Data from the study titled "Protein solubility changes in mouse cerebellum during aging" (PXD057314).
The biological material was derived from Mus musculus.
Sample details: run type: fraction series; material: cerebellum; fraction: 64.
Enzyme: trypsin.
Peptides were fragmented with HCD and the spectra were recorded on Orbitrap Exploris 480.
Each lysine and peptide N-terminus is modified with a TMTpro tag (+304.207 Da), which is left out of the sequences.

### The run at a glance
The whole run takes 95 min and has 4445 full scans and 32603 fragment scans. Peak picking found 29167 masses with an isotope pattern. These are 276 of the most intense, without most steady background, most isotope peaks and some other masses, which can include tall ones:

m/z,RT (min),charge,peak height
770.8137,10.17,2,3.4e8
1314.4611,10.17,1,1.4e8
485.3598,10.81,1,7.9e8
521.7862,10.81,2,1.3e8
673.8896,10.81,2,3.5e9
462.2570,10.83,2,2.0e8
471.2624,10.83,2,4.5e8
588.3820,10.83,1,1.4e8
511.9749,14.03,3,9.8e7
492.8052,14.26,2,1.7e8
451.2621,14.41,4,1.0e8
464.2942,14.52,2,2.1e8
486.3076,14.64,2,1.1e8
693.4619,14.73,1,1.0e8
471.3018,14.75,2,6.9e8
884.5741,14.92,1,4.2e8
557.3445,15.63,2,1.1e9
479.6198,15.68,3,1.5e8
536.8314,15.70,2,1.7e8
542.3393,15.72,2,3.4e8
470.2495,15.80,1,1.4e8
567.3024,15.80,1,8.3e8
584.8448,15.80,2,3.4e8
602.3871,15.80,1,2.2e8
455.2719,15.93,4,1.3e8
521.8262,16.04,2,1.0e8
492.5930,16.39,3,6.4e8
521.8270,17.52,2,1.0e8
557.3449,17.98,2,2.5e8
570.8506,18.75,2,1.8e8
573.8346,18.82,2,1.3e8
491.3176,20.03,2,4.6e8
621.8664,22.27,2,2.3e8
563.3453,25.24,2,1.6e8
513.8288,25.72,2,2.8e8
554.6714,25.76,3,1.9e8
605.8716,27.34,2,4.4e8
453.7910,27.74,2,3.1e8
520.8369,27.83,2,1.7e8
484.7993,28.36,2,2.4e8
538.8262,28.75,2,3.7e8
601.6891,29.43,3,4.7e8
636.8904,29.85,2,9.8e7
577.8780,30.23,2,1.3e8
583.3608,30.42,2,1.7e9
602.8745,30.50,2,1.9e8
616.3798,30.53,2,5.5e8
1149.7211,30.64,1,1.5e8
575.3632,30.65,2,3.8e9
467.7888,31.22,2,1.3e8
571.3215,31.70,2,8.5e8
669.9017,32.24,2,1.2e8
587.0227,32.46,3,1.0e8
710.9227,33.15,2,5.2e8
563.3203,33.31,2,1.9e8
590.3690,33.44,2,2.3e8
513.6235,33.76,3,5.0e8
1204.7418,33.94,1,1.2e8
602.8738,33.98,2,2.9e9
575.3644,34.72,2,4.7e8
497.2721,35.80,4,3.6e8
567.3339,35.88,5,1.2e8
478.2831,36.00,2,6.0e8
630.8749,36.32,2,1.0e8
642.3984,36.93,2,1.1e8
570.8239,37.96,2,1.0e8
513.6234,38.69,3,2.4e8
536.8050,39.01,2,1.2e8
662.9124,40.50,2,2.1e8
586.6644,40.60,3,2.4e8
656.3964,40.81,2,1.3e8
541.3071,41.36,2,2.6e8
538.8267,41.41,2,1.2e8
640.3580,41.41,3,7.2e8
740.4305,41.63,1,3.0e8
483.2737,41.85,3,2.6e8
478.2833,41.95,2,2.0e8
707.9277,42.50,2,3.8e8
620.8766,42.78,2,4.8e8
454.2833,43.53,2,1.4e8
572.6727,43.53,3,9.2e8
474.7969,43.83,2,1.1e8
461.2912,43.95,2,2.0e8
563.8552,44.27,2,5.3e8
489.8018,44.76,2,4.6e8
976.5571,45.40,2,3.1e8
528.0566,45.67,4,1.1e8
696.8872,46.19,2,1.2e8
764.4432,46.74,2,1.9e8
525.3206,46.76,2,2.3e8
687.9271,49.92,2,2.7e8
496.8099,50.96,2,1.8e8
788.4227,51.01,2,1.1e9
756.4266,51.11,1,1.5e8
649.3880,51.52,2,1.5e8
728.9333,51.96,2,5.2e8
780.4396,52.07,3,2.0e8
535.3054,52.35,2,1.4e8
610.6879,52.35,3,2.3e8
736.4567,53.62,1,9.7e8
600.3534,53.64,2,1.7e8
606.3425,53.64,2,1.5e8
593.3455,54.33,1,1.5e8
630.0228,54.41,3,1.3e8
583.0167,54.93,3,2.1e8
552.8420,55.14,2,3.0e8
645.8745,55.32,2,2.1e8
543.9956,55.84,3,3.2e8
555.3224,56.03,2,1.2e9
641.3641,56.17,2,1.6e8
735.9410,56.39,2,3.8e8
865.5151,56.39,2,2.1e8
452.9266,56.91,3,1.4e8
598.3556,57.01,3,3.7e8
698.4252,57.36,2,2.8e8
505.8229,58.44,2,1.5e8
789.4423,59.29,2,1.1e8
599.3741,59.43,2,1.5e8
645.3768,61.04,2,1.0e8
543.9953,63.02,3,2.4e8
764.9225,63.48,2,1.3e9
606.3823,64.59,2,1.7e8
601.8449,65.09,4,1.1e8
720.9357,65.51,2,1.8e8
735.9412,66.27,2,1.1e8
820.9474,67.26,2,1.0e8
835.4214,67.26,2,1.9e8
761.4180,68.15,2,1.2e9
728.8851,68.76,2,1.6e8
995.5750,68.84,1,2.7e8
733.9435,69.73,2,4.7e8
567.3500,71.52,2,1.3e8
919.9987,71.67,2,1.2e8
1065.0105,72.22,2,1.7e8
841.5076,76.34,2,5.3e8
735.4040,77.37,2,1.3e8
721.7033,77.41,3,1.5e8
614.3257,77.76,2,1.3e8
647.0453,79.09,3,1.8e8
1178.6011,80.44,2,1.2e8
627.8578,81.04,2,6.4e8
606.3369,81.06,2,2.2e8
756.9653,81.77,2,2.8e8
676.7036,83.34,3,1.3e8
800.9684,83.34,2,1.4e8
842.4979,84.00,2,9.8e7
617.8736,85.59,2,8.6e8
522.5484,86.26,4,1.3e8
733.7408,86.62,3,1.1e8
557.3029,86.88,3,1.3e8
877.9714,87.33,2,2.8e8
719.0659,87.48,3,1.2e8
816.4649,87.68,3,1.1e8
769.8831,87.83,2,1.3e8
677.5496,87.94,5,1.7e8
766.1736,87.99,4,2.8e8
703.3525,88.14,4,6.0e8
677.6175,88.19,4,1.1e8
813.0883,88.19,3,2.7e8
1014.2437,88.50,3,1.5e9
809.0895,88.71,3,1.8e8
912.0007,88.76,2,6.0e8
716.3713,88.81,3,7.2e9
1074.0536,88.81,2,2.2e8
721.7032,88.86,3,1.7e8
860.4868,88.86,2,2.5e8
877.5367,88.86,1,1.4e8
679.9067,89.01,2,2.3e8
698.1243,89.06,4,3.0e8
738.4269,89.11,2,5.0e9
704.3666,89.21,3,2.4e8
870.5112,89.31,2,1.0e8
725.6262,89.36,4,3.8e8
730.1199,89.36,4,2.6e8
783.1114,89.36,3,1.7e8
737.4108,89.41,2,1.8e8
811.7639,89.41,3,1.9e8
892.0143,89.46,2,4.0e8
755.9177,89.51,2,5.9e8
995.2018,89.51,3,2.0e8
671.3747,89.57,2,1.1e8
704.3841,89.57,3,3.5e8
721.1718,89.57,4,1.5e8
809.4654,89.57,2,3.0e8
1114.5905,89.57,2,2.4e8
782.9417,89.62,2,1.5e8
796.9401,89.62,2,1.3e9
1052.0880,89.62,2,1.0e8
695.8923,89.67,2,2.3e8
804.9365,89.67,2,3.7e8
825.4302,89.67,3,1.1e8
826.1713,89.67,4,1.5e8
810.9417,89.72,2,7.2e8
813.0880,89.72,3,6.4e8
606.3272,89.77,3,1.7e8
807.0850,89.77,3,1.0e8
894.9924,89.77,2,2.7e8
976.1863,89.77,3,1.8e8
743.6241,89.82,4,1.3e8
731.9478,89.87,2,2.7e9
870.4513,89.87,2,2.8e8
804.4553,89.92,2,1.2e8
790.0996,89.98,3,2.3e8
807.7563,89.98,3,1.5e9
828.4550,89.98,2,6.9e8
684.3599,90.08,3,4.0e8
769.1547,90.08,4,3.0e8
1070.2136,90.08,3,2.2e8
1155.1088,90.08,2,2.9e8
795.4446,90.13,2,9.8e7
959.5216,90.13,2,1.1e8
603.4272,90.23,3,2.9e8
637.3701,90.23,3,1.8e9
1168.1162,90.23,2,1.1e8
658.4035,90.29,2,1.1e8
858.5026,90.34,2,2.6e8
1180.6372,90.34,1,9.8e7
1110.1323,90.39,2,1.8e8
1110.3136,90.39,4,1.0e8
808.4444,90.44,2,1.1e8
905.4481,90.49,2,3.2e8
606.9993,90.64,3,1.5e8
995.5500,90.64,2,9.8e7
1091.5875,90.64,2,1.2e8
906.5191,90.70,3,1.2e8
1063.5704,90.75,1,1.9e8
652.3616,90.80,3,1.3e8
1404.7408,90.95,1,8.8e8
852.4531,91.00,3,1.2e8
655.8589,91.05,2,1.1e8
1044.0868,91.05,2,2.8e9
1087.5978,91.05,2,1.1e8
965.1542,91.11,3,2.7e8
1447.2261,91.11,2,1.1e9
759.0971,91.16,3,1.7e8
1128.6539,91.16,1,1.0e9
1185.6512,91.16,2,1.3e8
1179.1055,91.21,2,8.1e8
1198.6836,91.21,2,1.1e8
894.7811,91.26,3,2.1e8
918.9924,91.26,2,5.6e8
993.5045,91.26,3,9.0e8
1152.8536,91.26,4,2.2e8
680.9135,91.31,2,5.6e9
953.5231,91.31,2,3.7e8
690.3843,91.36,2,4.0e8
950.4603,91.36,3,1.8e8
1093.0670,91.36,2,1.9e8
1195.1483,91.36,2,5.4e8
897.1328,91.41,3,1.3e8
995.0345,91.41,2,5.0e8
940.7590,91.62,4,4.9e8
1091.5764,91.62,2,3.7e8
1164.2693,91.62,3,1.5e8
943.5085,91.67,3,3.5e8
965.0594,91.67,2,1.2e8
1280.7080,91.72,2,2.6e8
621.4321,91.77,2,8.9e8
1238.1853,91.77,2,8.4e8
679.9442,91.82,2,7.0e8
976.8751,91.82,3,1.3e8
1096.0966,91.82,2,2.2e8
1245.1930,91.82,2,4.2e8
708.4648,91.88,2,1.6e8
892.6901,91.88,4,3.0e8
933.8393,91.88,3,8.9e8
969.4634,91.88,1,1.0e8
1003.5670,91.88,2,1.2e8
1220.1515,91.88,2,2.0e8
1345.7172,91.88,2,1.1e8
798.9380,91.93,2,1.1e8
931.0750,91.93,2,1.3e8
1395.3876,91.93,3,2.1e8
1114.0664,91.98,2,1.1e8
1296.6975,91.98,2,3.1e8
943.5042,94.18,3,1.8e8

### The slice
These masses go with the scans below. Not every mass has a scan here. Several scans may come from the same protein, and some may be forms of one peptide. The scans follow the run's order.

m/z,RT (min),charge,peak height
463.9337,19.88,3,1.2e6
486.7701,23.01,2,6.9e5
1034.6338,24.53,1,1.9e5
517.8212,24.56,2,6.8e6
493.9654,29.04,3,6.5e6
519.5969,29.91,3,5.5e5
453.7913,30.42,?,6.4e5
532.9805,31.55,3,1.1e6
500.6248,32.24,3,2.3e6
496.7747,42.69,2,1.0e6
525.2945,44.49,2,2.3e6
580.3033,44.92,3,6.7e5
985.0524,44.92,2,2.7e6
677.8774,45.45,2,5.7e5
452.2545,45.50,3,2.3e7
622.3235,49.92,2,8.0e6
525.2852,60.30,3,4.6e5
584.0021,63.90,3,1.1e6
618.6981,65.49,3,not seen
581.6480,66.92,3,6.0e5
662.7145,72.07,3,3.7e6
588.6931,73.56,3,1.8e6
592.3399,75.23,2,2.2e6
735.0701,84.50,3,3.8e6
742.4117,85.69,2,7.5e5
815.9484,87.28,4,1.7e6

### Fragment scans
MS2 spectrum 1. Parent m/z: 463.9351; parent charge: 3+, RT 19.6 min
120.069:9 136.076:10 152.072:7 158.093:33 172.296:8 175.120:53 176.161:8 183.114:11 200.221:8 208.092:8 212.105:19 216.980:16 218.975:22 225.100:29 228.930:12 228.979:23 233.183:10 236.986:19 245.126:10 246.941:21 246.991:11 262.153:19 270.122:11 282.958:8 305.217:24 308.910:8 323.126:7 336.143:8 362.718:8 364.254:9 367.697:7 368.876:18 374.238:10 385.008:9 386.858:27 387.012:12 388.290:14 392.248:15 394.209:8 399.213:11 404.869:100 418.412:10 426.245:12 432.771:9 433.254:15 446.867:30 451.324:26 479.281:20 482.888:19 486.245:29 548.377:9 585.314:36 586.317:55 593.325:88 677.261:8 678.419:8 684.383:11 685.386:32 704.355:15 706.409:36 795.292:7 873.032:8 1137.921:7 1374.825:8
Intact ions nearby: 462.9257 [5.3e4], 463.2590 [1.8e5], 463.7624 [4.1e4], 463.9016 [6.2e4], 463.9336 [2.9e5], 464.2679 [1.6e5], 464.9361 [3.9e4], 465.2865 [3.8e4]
Labelled peaks:
y1 175.120
y2 262.153
y3 399.213
y4 486.245
y5 585.314
y6 684.383
b1 392.248
b2 479.281
b3 593.325
b4 706.409
y1-NH3 158.093
y2-NH3 245.126
a1 364.254
a4 678.419
tag ion 305.217
Suggested sequence: SSNLVVSHSR - secure
Protein: GATOR2 complex protein WDR59 (Wdr59, Q8C0M0)

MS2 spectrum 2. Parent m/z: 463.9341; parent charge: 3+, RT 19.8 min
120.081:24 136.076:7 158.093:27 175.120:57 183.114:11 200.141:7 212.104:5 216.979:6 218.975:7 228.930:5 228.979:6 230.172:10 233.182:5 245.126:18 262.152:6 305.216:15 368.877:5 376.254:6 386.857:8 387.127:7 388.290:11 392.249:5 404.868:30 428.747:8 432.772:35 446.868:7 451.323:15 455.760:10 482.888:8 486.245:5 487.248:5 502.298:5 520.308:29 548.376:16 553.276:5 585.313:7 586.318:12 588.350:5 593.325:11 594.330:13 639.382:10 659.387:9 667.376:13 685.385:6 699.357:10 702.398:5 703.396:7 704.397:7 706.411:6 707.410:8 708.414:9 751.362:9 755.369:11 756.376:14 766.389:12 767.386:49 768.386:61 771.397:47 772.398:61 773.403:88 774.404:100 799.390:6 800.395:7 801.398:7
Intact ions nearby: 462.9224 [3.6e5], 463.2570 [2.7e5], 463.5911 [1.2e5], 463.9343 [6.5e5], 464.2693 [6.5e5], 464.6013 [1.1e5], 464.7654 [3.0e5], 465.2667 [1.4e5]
Same precursor as scan 1 and at about the same time. The peaks in common include that scan's b1, b3, b4, y1, y2, y4 and y5.
Labelled peaks:
y1 175.120
y2 262.152
y4 486.245
y5 585.313
b1 392.249
b3 593.325
b4 706.411
y1-NH3 158.093
y2-NH3 245.126
tag ion 305.216
Suggested sequence: SSNLVVSHSR - probable
Protein: GATOR2 complex protein WDR59 (Wdr59, Q8C0M0)

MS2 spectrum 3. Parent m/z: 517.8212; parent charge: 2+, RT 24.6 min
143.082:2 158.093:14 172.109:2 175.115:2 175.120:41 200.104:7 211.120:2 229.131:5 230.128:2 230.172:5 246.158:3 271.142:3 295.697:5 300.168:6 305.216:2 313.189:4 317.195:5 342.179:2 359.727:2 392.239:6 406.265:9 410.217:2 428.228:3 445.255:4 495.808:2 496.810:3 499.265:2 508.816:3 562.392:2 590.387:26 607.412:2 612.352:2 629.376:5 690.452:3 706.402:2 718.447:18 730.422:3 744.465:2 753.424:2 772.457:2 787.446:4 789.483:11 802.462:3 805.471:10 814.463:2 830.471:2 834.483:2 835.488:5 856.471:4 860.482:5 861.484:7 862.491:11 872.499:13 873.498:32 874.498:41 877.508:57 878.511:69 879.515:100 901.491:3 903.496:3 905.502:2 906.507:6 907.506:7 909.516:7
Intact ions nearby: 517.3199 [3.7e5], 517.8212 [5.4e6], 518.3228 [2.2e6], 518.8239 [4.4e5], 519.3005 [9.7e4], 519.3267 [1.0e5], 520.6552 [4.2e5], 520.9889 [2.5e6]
Labelled peaks:
y1 175.120
y2 246.158
y3 317.195
y4 445.255
y6 629.376
b1 406.265
b3 590.387
b4 718.447
b5 789.483
y1-NH3 158.093
y2-NH3 229.131
y3-NH3 300.168
y4-NH3 428.228
y5-NH3 499.265
y6-NH3 612.352
b5-NH3 772.457
a3 562.392
a4 690.452
precursor-H2O²⁺ 508.816
int(AQA) 271.142
int(LAQ) 313.189
int(AQAA) 342.179
tag ion 305.216
Suggested sequence: TLAQAAR - probable
Protein: Talin-2 (Tln2, Q71LX4)

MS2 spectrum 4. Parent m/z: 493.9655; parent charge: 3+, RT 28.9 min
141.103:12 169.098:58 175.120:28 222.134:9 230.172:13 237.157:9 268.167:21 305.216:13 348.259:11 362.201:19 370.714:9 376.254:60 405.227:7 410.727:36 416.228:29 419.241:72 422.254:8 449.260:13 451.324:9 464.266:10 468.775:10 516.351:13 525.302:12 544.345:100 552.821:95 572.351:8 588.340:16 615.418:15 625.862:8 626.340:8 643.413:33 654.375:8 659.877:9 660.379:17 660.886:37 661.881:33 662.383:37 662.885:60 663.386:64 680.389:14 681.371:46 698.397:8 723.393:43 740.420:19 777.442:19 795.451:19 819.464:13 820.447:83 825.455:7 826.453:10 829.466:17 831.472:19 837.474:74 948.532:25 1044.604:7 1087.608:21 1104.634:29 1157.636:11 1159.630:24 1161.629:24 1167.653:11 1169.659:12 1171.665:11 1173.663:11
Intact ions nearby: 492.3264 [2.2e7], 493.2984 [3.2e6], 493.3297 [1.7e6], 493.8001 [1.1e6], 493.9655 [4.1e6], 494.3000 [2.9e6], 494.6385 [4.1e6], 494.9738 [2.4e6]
Labelled peaks:
y1 175.120
y4 416.228
y7 740.420
y7²⁺ 370.714
y8 837.474
y8²⁺ 419.241
y9²⁺ 468.775
y11 1104.634
y11²⁺ 552.821
b1 376.254
b3 544.345
b4 643.413
y6-NH3 626.340
y7-NH3 723.393
y7-NH3²⁺ 362.201
y8-H2O 819.464
y8-NH3 820.447
y8-NH3²⁺ 410.727
y11-NH3 1087.608
b9-H2O²⁺ 572.351
a1 348.259
a3 516.351
a4 615.418
int(PA-CO) 141.103
int(PA) 169.098
int(PAV) 268.167
int(PPAR) 422.254
tag ion 305.216
Suggested sequence: APAVPPARPGSR - secure
Protein: Dynamin-1 (Dnm1, P39053)

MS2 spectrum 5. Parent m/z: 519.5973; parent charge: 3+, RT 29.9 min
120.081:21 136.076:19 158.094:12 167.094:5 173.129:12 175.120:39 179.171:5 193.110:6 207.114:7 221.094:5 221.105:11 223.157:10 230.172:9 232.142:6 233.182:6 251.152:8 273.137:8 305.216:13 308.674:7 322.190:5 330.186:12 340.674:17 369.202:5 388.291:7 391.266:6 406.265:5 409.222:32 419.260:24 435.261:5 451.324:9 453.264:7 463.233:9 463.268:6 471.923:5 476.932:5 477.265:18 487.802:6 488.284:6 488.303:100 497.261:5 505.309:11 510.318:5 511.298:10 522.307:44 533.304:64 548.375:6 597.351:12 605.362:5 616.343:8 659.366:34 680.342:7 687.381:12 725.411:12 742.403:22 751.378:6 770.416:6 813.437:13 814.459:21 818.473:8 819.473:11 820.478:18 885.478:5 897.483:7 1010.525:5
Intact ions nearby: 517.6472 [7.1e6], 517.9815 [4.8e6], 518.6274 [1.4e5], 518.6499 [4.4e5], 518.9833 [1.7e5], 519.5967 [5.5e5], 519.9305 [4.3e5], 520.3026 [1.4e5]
Labelled peaks:
y1 175.120
y2 322.190
y3 409.222
y4 522.307
y5 659.366
y5²⁺ 330.186
b1 419.260
b2 533.304
b3 680.342
b4 751.378
y1-NH3 158.094
y6-CH4SO 742.403
y7-CH4SO 813.437
b3-CH4SO 616.343
b4-CH4SO 687.381
a1 391.266
a2 505.309
immonium F 120.081
tag ion 305.216
Suggested sequence: NNM(ox)AM(ox)HLSFR - secure
Protein: Inactive phospholipase C-like protein 1 (Plcl1, Q3USB7)

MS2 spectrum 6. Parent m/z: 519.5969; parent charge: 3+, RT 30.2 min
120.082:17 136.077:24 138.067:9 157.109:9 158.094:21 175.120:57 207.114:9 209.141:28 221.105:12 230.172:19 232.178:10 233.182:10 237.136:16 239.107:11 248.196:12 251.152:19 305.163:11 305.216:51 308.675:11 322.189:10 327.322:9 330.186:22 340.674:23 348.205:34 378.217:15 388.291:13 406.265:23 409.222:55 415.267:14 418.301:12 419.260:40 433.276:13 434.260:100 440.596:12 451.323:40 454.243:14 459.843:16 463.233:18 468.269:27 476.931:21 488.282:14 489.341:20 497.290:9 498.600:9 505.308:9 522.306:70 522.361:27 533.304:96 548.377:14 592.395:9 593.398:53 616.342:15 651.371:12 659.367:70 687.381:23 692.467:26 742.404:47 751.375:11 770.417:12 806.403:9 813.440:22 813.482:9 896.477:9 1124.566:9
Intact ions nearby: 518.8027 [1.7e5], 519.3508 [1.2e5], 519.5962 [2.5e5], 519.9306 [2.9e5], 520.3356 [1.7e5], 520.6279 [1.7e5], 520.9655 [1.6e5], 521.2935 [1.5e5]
Same precursor as scan 5 and at about the same time. Recurring here: scan 5's b2, b4, y1, y2, y3, y4, y5 and y5²⁺.
Labelled peaks:
y1 175.120
y2 322.189
y3 409.222
y4 522.306
y5 659.367
y5²⁺ 330.186
y6 806.403
b1 419.260
b2 533.304
b4 751.375
y1-H2O 157.109
y1-NH3 158.094
y2-NH3 305.163
y6-CH4SO 742.404
y7-CH4SO 813.440
b3-CH4SO 616.342
b4-CH4SO 687.381
a2 505.308
immonium F 120.082
tag ion 305.216
Suggested sequence: NNM(ox)AM(ox)HLSFR - secure
Protein: Inactive phospholipase C-like protein 1 (Plcl1, Q3USB7)

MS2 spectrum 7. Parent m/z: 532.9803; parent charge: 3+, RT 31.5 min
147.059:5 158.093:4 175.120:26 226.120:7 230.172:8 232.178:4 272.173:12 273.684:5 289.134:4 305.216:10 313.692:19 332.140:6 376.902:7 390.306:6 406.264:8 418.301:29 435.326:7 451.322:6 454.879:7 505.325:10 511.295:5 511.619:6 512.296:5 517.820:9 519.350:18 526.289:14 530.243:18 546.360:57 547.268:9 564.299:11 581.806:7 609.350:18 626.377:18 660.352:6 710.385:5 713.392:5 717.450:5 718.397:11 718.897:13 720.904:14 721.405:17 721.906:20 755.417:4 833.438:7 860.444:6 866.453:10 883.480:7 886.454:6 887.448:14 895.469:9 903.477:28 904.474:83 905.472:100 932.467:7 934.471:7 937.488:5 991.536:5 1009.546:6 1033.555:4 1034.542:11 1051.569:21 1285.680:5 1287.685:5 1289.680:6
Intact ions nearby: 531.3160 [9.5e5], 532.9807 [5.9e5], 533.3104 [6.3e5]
Labelled peaks:
y1 175.120
y2 272.173
y5 626.377
y5²⁺ 313.692
y6 755.417
y8 883.480
y10 1051.569
y10²⁺ 526.289
b1 418.301
b2 546.360
y1-NH3 158.093
y4-NH3 512.296
y5-NH3 609.350
y8-NH3 866.453
y9-NH3 937.488
y10-H2O 1033.555
y10-NH3 1034.542
y11-NH3²⁺ 581.806
a1 390.306
int(PAG) 226.120
tag ion 305.216
Suggested sequence: LQPAGAEPTRPR - secure
Protein: Elongin-A (Eloa, Q8CB77)

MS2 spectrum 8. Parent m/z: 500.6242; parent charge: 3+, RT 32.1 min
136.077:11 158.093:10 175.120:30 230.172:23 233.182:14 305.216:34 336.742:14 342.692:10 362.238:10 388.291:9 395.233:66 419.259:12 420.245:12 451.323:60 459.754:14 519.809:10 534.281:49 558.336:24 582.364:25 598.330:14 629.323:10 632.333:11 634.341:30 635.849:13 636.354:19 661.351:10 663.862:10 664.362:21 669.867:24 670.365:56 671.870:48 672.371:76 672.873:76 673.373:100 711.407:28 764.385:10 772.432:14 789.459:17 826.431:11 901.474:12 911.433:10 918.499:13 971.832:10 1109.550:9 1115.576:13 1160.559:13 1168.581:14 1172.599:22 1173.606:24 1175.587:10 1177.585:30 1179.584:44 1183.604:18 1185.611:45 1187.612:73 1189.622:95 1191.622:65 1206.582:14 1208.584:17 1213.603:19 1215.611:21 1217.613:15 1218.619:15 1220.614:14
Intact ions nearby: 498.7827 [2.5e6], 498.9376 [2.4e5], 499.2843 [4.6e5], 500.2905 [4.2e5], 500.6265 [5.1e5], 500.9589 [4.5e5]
Labelled peaks:
y1 451.323
y2 582.364
y3 711.407
y4 826.431
b1 419.259
b4 789.459
b4²⁺ 395.233
b5 918.499
b5²⁺ 459.754
b2-NH3 558.336
b4-NH3 772.432
b5-NH3 901.474
tag ion 305.216
Suggested sequence: NRVDEMK - secure
Protein: Dual specificity protein phosphatase 12 (Dusp12, Q9D0T2)

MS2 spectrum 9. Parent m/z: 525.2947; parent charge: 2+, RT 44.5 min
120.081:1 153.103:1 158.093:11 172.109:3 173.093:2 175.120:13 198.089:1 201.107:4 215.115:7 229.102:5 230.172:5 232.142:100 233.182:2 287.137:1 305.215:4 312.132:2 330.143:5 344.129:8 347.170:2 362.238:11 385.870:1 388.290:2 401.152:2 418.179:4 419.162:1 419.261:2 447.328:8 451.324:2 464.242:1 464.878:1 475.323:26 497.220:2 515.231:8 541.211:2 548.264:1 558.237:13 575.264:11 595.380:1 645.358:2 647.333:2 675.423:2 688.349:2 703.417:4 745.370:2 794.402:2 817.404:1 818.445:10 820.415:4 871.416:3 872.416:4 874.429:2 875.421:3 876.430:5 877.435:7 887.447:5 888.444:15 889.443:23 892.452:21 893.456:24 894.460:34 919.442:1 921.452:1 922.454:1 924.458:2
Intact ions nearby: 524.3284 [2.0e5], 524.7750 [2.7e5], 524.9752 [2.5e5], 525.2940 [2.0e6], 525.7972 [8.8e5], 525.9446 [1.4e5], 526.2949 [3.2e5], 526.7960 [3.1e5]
Labelled peaks:
y1 175.120
y2 232.142
y3 347.170
y5 575.264
y6 688.349
b1 362.238
b2 475.323
b4 703.417
b5 818.445
y1-NH3 158.093
y2-NH3 215.115
y3-NH3 330.143
y5-NH3 558.237
a2 447.328
a4 675.423
int(PM-CO) 201.107
int(PM) 229.102
int(PMD) 344.129
int(PMDG) 401.152
tag ion 305.215
Suggested sequence: GLPMDGR - probable
Protein: Cleavage stimulation factor subunit 2 tau variant (Cstf2t, Q8C7E9)

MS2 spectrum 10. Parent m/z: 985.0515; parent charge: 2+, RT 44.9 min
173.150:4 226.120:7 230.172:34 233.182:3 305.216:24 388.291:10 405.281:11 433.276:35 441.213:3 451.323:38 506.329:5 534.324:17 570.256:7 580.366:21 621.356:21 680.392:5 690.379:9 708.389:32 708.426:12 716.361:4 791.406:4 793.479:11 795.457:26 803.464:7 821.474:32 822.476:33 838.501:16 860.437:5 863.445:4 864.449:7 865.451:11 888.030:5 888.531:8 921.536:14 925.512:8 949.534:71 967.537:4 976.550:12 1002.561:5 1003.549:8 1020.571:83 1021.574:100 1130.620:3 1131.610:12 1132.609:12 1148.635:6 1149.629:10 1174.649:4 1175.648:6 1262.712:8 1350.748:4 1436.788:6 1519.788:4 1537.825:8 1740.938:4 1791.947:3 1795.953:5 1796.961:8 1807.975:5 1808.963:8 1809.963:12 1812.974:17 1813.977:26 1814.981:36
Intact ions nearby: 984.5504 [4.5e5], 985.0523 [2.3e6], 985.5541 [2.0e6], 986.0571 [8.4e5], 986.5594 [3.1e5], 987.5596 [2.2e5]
Labelled peaks:
y1 451.323
y2 580.366
y3 708.426
y4 795.457
y6 1020.571
y7 1148.635
b1 433.276
b2 534.324
b3 621.356
b4 708.389
b5 821.474
b6 949.534
b8 1174.649
y6-H2O 1002.561
y6-NH3 1003.549
y7-H2O 1130.620
y7-NH3 1131.610
b4-H2O 690.379
b5-H2O 803.464
a1 405.281
a2 506.329
a4 680.392
a5 793.479
a6 921.536
int(QP) 226.120
int(QPQS) 441.213
int(PQSQE) 570.256
tag ion 305.216
b5 13C 822.476
y6 13C 1021.574
y7-NH3 13C 1132.609
Suggested sequence: QTSSLQPQSQEK - secure
Protein: WASH complex subunit 2 (Washc2, Q6PGL7)

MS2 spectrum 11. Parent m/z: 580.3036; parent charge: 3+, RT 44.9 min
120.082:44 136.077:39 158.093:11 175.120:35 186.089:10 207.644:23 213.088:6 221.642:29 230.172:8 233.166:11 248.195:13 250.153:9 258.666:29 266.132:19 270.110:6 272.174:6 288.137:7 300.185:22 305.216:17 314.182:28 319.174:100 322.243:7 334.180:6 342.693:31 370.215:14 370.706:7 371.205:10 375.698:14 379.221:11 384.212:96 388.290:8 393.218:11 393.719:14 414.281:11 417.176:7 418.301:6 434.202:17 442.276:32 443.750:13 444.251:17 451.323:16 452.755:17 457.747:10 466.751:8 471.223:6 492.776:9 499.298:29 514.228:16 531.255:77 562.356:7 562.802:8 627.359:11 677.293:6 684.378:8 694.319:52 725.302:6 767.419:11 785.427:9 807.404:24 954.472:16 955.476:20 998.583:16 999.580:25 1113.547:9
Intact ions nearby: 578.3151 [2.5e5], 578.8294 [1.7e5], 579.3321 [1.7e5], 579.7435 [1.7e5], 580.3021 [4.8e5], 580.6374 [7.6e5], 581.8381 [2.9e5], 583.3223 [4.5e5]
Labelled peaks:
y1 175.120
y3 319.174
y4 434.202
y5 531.255
y5²⁺ 266.132
y6 694.319
y7 807.404
y8 954.472
b1 442.276
b1²⁺ 221.642
b2 499.298
b2²⁺ 250.153
b3 627.359
b3²⁺ 314.182
b4 684.378
b4²⁺ 342.693
b5 785.427
b5²⁺ 393.218
b6²⁺ 466.751
y1-NH3 158.093
y4-NH3 417.176
y5-NH3 514.228
y6-NH3 677.293
b4-NH3²⁺ 334.180
b5-H2O 767.419
b5-H2O²⁺ 384.212
b6-H2O²⁺ 457.747
a1 414.281
int(GQ) 186.089
int(PD) 213.088
int(PDG) 270.110
immonium F 120.082
immonium Y 136.077
tag ion 305.216
Suggested sequence: HGQGTFIYPDGSR - secure
Protein: Radial spoke head 1 homolog (Rsph1, Q8VIG3)

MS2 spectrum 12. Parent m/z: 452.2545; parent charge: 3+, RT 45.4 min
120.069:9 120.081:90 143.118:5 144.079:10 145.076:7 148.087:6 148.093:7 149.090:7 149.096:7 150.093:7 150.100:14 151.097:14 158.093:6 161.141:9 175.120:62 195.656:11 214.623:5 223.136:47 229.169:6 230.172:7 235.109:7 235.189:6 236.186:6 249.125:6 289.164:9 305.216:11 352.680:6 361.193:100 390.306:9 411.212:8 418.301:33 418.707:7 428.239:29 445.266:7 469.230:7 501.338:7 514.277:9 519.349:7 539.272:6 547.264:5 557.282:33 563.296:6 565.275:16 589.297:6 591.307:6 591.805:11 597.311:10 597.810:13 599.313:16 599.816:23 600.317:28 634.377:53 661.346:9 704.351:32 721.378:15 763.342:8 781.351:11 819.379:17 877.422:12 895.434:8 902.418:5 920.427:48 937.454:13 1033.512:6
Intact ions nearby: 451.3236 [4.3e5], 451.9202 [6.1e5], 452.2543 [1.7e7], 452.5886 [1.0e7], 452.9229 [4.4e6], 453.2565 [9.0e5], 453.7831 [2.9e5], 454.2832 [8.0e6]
Labelled peaks:
y1 175.120
y3 445.266
y3²⁺ 223.136
y5 721.378
y5²⁺ 361.193
y6²⁺ 418.707
y7 937.454
y7²⁺ 469.230
b1 418.301
b2 519.349
b3 634.377
y1-NH3 158.093
y3-NH3 428.239
y3-NH3²⁺ 214.623
y4-NH3 557.282
y5-NH3 704.351
y5-NH3²⁺ 352.680
y6-NH3 819.379
y7-NH3 920.427
b2-H2O 501.338
a1 390.306
int(FENR) 547.264
immonium F 120.081
tag ion 305.216
Suggested sequence: ITDFENRR - secure
Protein: Ubiquitin carboxyl-terminal hydrolase 7 (Usp7, Q6A4J8)

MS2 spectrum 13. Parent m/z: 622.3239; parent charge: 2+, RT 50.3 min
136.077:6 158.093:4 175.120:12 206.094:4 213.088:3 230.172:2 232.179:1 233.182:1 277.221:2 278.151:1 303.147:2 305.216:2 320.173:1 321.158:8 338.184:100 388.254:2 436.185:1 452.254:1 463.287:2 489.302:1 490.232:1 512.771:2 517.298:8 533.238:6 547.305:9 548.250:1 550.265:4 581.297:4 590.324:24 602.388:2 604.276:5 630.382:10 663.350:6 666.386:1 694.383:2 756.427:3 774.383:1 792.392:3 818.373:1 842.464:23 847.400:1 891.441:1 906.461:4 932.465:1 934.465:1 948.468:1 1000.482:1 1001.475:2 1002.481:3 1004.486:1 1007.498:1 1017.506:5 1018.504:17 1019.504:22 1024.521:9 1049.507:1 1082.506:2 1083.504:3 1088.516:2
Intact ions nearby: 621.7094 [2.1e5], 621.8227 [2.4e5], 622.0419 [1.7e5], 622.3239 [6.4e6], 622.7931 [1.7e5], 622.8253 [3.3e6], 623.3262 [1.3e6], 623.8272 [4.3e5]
Labelled peaks:
y1 175.120
y2 338.184
y4 550.265
y5 663.350
y6 792.392
b1 452.254
b2 581.297
b3 694.383
b5 906.461
y1-NH3 158.093
y2-H2O 320.173
y2-NH3 321.158
y3-NH3 436.185
y4-NH3 533.238
y6-H2O 774.383
b2-CH4SO 517.298
b3-CH4SO 630.382
b5-CH4SO 842.464
a3 666.386
precursor-CH4SO²⁺ 590.324
int(PD) 213.088
immonium Y 136.077
tag ion 305.216
Suggested sequence: M(ox)ELPDYR - secure
Protein: NADH dehydrogenase [ubiquinone] 1 beta subcomplex subunit 3 (Ndufb3, Q9CQZ6)

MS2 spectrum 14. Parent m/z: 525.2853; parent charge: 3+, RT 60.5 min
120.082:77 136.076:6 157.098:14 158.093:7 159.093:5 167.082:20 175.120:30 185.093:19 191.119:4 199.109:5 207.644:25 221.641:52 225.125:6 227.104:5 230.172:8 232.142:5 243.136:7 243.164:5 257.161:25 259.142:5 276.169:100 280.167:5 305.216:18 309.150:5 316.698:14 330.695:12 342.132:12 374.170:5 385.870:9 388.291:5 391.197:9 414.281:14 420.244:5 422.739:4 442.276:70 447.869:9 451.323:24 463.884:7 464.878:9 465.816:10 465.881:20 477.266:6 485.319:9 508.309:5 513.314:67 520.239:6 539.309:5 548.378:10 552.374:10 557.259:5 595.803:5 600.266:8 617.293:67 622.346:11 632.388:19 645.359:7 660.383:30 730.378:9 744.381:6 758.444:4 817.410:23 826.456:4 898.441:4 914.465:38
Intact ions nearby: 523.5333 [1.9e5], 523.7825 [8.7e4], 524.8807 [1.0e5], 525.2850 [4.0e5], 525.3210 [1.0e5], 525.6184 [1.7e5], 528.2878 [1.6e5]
Labelled peaks:
y1 175.120
y2 276.169
y3 391.197
y4 520.239
y5 617.293
y5²⁺ 309.150
y6 730.378
y7 817.410
y8 914.465
b1 442.276
b1²⁺ 221.641
b2 513.314
b2²⁺ 257.161
b3 660.383
b3²⁺ 330.695
b5²⁺ 422.739
y1-NH3 158.093
y2-NH3 259.142
y3-NH3 374.170
y5-NH3 600.266
b5-H2O 826.456
a1 414.281
a2 485.319
a3 632.388
int(PS-CO) 157.098
int(PS-H2O) 167.082
int(PS) 185.093
int(PE-CO) 199.109
int(PE) 227.104
int(PED) 342.132
immonium F 120.082
tag ion 305.216
Suggested sequence: HAFPSLPEDTR - secure
Protein: Protein NDNF (Ndnf, Q8C119)

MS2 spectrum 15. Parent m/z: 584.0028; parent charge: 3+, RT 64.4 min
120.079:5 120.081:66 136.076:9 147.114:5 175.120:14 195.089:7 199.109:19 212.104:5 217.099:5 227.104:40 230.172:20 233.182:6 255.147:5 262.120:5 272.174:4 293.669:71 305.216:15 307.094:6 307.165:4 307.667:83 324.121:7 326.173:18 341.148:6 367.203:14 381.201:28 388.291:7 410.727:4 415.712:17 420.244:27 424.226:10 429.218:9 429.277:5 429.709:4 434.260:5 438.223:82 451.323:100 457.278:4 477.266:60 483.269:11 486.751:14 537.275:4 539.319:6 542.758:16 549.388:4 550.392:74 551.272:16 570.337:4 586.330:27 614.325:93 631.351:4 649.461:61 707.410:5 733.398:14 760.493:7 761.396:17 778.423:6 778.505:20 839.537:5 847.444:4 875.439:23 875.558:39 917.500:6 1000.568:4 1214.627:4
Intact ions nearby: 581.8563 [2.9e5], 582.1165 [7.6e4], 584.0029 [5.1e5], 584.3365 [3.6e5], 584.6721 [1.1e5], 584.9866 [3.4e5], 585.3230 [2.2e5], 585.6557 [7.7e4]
Labelled peaks:
y1 451.323
y2 550.392
y3 649.461
y4 778.505
y5 875.558
b1 420.244
b2 477.266
b3 614.325
b3²⁺ 307.667
b4 761.396
b4²⁺ 381.201
b5 875.439
b5²⁺ 438.223
b6²⁺ 486.751
b7²⁺ 551.272
y4-H2O 760.493
y5-H2O²⁺ 429.277
b5-H2O²⁺ 429.218
b5-NH3²⁺ 429.709
b7-NH3²⁺ 542.758
a3 586.330
a4 733.398
a5 847.444
int(GH) 195.089
int(PE-CO) 199.109
int(NP) 212.104
int(PE) 227.104
int(FN) 262.120
int(PEV) 326.173
int(NPE) 341.148
immonium F 120.081
tag ion 305.216
Suggested sequence: DGHFNPEVVK - secure
Protein: Nuclear factor related to kappa-B-binding protein (Nfrkb, Q6PIJ4)

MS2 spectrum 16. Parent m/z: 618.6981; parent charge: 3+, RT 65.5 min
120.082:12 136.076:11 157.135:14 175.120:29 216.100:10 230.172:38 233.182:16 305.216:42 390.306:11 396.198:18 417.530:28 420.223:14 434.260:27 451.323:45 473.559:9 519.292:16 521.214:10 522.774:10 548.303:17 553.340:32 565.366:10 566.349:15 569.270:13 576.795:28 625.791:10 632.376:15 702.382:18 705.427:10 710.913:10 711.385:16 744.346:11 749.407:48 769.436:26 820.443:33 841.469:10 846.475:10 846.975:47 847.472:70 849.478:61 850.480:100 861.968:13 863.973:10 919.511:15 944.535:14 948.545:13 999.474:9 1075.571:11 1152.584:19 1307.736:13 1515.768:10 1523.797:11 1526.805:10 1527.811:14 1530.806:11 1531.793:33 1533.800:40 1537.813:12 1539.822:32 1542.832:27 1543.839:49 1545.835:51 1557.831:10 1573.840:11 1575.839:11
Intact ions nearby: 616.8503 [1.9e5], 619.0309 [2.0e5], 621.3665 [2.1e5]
Labelled peaks:
y1 451.323
y2 566.349
y7²⁺ 553.340
y9 1307.736
y10²⁺ 710.913
b1 434.260
b4 749.407
b5 820.443
b6 919.511
b10²⁺ 702.382
y3-NH3 705.427
tag ion 305.216
Suggested sequence: ELSDAVNVRDK - secure
Protein: Tax1-binding protein 1 homolog (Tax1bp1, Q3UKC1)

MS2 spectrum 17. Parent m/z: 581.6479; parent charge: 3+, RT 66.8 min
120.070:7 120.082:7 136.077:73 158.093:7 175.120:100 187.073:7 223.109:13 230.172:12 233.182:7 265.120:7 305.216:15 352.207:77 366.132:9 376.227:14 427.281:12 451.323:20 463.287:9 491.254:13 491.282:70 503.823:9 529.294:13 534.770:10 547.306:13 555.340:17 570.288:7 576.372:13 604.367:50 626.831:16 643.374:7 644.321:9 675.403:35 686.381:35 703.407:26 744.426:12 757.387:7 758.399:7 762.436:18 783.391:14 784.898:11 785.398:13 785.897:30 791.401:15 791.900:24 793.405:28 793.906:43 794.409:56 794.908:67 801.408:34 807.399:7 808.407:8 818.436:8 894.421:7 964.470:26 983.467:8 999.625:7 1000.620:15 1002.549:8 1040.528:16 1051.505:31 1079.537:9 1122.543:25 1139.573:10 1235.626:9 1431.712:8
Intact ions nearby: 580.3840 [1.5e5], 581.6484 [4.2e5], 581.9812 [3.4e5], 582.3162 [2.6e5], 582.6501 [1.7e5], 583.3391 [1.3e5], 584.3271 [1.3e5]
Labelled peaks:
y1 175.120
y5 703.407
y5²⁺ 352.207
y6 818.436
y7²⁺ 491.254
y8²⁺ 534.770
y9 1139.573
y9²⁺ 570.288
y10²⁺ 626.831
b2 491.282
b3 604.367
b4 675.403
b5 762.436
b7 1040.528
y1-NH3 158.093
y3-NH3 427.281
y4-NH3 555.340
y5-NH3 686.381
y6-NH3 801.408
y7-NH3 964.470
y8-NH3 1051.505
y9-NH3 1122.543
y10-NH3 1235.626
b5-H2O 744.426
a2 463.287
a3 576.372
int(SYD) 366.132
int(MQLR) 529.294
immonium Y 136.077
tag ion 305.216
Suggested sequence: GELASYDMQLRR - secure
Protein: Isocitrate dehydrogenase [NAD] subunit, mitochondrial (Idh3b, Q91VA7)

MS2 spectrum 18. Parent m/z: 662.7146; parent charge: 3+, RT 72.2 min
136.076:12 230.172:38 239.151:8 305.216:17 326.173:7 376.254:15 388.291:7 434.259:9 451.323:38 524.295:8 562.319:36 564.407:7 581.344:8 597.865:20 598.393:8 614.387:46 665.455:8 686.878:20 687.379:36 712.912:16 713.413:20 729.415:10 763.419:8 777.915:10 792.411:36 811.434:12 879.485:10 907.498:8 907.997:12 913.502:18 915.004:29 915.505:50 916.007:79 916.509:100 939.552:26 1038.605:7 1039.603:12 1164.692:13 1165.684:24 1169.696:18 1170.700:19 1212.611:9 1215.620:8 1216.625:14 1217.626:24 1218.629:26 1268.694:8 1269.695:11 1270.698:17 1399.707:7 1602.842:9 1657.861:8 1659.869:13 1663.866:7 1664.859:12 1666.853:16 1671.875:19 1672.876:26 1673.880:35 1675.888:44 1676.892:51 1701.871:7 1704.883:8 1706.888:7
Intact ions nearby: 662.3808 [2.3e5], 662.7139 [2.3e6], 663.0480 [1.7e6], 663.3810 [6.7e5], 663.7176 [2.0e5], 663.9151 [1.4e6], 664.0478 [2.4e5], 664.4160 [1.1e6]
Labelled peaks:
y1 451.323
y2 614.387
y3 729.415
y5 939.552
y7²⁺ 597.865
y9²⁺ 712.912
b1 376.254
b3 562.319
b5 792.411
b7²⁺ 524.295
b10²⁺ 686.878
int(PLD) 326.173
immonium Y 136.076
tag ion 305.216
y9²⁺ 13C 713.413
Suggested sequence: AADTEVRPLDYK - secure
Protein: Zinc finger ZZ-type and EF-hand domain-containing protein 1 (Zzef1, Q5SSH7)

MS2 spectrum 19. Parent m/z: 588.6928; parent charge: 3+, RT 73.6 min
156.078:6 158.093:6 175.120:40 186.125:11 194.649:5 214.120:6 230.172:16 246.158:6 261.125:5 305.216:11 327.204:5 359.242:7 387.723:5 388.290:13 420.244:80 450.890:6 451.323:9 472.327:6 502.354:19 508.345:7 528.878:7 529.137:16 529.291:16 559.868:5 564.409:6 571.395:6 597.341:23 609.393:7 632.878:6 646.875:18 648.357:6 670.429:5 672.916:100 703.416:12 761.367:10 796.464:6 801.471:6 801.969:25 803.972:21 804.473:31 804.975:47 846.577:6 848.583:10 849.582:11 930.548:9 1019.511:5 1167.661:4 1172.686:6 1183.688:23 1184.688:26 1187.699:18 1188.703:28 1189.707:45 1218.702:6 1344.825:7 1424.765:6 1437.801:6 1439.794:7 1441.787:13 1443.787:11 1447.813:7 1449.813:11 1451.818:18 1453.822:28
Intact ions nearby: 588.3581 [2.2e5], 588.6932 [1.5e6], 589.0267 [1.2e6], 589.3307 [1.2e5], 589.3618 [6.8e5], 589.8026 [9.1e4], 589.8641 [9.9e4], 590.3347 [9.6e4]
Labelled peaks:
y1 175.120
y2 246.158
y3 359.242
y4 472.327
y5 571.395
y6²⁺ 502.354
y7²⁺ 559.868
y9 1344.825
y9²⁺ 672.916
b1 420.244
b4 761.367
b5²⁺ 597.341
b6²⁺ 646.875
b7²⁺ 703.416
y1-NH3 158.093
tag ion 305.216
Suggested sequence: DPEDKVILAR - secure
Protein: Transmembrane emp24 domain-containing protein 9 (Tmed9, Q99KF1)

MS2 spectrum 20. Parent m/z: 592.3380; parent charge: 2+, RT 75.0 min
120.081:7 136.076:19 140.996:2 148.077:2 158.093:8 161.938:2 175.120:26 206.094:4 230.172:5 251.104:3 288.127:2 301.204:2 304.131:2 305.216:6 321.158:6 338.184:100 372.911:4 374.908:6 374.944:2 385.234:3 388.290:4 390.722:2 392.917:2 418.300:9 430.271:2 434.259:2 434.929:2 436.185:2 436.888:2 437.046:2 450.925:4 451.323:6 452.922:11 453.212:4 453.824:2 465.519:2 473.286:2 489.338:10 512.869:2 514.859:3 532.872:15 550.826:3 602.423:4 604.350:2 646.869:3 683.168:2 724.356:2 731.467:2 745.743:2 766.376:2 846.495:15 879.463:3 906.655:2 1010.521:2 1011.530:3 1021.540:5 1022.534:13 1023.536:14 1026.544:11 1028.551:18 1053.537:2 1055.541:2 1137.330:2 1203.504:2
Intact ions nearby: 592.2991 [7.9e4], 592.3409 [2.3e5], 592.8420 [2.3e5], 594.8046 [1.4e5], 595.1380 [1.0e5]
Labelled peaks:
y1 175.120
y2 338.184
y3 453.212
y6 766.376
b1 418.300
b2 489.338
b3 602.423
b4 731.467
b5 846.495
y1-NH3 158.093
y2-NH3 321.158
y3-NH3 436.185
immonium Y 136.076
tag ion 305.216
Suggested sequence: LAIEDYR - secure
Protein: Kazrin (Kazn, Q69ZS8)

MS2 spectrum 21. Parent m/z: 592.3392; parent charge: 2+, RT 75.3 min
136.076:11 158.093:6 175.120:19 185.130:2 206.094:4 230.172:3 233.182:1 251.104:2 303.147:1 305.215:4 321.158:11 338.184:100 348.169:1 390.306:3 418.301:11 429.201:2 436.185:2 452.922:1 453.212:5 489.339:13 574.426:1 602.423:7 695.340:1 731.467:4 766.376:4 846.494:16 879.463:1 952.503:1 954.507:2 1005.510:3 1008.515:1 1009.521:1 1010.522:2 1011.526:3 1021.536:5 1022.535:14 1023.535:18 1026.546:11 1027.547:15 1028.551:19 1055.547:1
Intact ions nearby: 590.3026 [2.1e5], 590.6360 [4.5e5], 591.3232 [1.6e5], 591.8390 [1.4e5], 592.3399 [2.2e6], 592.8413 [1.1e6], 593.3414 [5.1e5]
The same precursor as scan 20 and at about the same time. Shared peaks include scan 20's b2, b3, b4, b5, y1, y2, y3 and y6.
Labelled peaks:
y1 175.120
y2 338.184
y3 453.212
y5 695.340
y6 766.376
b1 418.301
b2 489.339
b3 602.423
b4 731.467
b5 846.494
y1-NH3 158.093
y2-NH3 321.158
y3-NH3 436.185
a1 390.306
a3 574.426
int(AI) 185.130
int(AIED) 429.201
immonium Y 136.076
tag ion 305.215
Suggested sequence: LAIEDYR - secure
Protein: Kazrin (Kazn, Q69ZS8)

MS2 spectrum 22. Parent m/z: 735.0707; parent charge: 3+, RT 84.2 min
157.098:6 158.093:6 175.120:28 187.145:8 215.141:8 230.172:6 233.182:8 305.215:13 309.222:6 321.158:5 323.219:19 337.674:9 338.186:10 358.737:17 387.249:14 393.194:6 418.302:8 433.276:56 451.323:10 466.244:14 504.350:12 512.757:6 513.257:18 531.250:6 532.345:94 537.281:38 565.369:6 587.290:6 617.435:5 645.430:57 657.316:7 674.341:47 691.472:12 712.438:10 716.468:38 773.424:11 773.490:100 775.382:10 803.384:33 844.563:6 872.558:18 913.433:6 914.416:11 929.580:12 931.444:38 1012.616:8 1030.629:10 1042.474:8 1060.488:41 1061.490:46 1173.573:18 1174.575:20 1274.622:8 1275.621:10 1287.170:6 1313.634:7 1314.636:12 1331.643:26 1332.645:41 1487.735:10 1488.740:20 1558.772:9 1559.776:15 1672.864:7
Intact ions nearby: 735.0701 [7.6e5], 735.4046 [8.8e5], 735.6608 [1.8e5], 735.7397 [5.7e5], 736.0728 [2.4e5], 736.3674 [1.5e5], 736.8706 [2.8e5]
Labelled peaks:
y1 175.120
y2 338.186
y3 466.244
y4 537.281
y5 674.341
y5²⁺ 337.674
y6 803.384
y7 931.444
y8 1060.488
y9 1173.573
y9²⁺ 587.290
y10 1274.622
y11 1331.643
y13 1487.735
y14 1558.772
b1 433.276
b2 532.345
b3 645.430
b4 716.468
b5 773.490
b6 872.558
b7 929.580
b8 1030.629
y1-NH3 158.093
y2-NH3 321.158
y5-NH3 657.316
y6-H2O²⁺ 393.194
y7-H2O 913.433
y7-NH3 914.416
y8-H2O 1042.474
y11-H2O 1313.634
b8-H2O 1012.616
a2 504.350
a3 617.435
a6 844.563
int(GV) 157.098
int(TL-CO) 187.145
int(TL) 215.141
tag ion 305.215
y8 13C 1061.490
y9 13C 1174.575
y10 13C 1275.621
y11 13C 1332.645
y14 13C 1559.776
Suggested sequence: QVIAGVGTLEQEHAQYR - secure
Protein: Ras GTPase-activating protein 3 (Rasa3, Q60790)

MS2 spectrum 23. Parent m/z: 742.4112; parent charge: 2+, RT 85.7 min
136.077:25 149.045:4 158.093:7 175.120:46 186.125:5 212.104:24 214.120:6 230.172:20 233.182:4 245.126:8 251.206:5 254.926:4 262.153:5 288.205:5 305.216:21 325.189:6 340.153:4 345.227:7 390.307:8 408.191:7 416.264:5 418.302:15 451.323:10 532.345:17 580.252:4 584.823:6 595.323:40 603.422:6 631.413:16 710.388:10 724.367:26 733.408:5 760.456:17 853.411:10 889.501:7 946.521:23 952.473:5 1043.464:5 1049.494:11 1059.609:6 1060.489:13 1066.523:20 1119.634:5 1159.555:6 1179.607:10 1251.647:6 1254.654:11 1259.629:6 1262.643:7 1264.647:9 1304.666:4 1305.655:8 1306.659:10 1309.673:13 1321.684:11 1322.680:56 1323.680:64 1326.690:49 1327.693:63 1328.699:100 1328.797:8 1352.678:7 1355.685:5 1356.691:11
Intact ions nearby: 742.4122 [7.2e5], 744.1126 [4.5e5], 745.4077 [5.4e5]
Labelled peaks:
y1 175.120
y2 262.153
y5 595.323
y6 724.367
y7 853.411
y8 952.473
y9 1066.523
b1 418.302
b2 532.345
b3 631.413
b4 760.456
b5 889.501
b6 946.521
b7 1059.609
y1-NH3 158.093
y2-NH3 245.126
y3-NH3 408.191
y9-NH3 1049.494
a1 390.307
a3 603.422
precursor-H2O²⁺ 733.408
immonium Y 136.077
tag ion 305.216
Suggested sequence: LNVEEGLYSR - secure
Protein: Glycosyltransferase 8 domain-containing protein 1 (Glt8d1, Q6NSU3)

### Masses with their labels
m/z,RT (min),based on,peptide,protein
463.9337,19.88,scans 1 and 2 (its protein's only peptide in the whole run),SSNLVVSHSR,Wdr59 (rests on one peptide)
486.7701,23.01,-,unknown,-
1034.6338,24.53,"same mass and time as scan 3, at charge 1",TLAQAAR,Tln2
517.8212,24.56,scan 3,TLAQAAR,Tln2
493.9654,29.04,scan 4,APAVPPARPGSR,Dnm1
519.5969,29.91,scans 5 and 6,NNM(ox)AM(ox)HLSFR,Plcl1
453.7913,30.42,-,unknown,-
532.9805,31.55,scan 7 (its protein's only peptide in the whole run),LQPAGAEPTRPR,Eloa (rests on one peptide)
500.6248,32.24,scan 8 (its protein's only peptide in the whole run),NRVDEMK,Dusp12 (rests on one peptide)
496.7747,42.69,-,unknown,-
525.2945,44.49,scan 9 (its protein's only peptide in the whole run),GLPMDGR,Cstf2t (rests on one peptide)
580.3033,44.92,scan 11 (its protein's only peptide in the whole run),HGQGTFIYPDGSR,Rsph1 (rests on one peptide)
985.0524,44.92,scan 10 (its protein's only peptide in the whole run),QTSSLQPQSQEK,Washc2 (rests on one peptide)
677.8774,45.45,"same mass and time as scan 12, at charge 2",ITDFENRR,Usp7
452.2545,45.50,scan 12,ITDFENRR,Usp7
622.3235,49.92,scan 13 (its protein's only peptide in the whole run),M(ox)ELPDYR,Ndufb3 (rests on one peptide)
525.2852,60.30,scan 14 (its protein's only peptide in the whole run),HAFPSLPEDTR,Ndnf (rests on one peptide)
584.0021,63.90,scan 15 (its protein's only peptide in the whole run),DGHFNPEVVK,Nfrkb (rests on one peptide)
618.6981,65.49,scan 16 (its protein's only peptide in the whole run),ELSDAVNVRDK,Tax1bp1 (rests on one peptide)
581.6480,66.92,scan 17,GELASYDMQLRR,Idh3b
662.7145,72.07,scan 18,AADTEVRPLDYK,Zzef1
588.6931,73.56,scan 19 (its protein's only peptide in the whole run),DPEDKVILAR,Tmed9 (rests on one peptide)
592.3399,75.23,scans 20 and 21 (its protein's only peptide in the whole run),LAIEDYR,Kazn (rests on one peptide)
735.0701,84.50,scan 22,QVIAGVGTLEQEHAQYR,Rasa3
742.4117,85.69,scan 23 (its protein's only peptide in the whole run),LNVEEGLYSR,Glt8d1 (rests on one peptide)
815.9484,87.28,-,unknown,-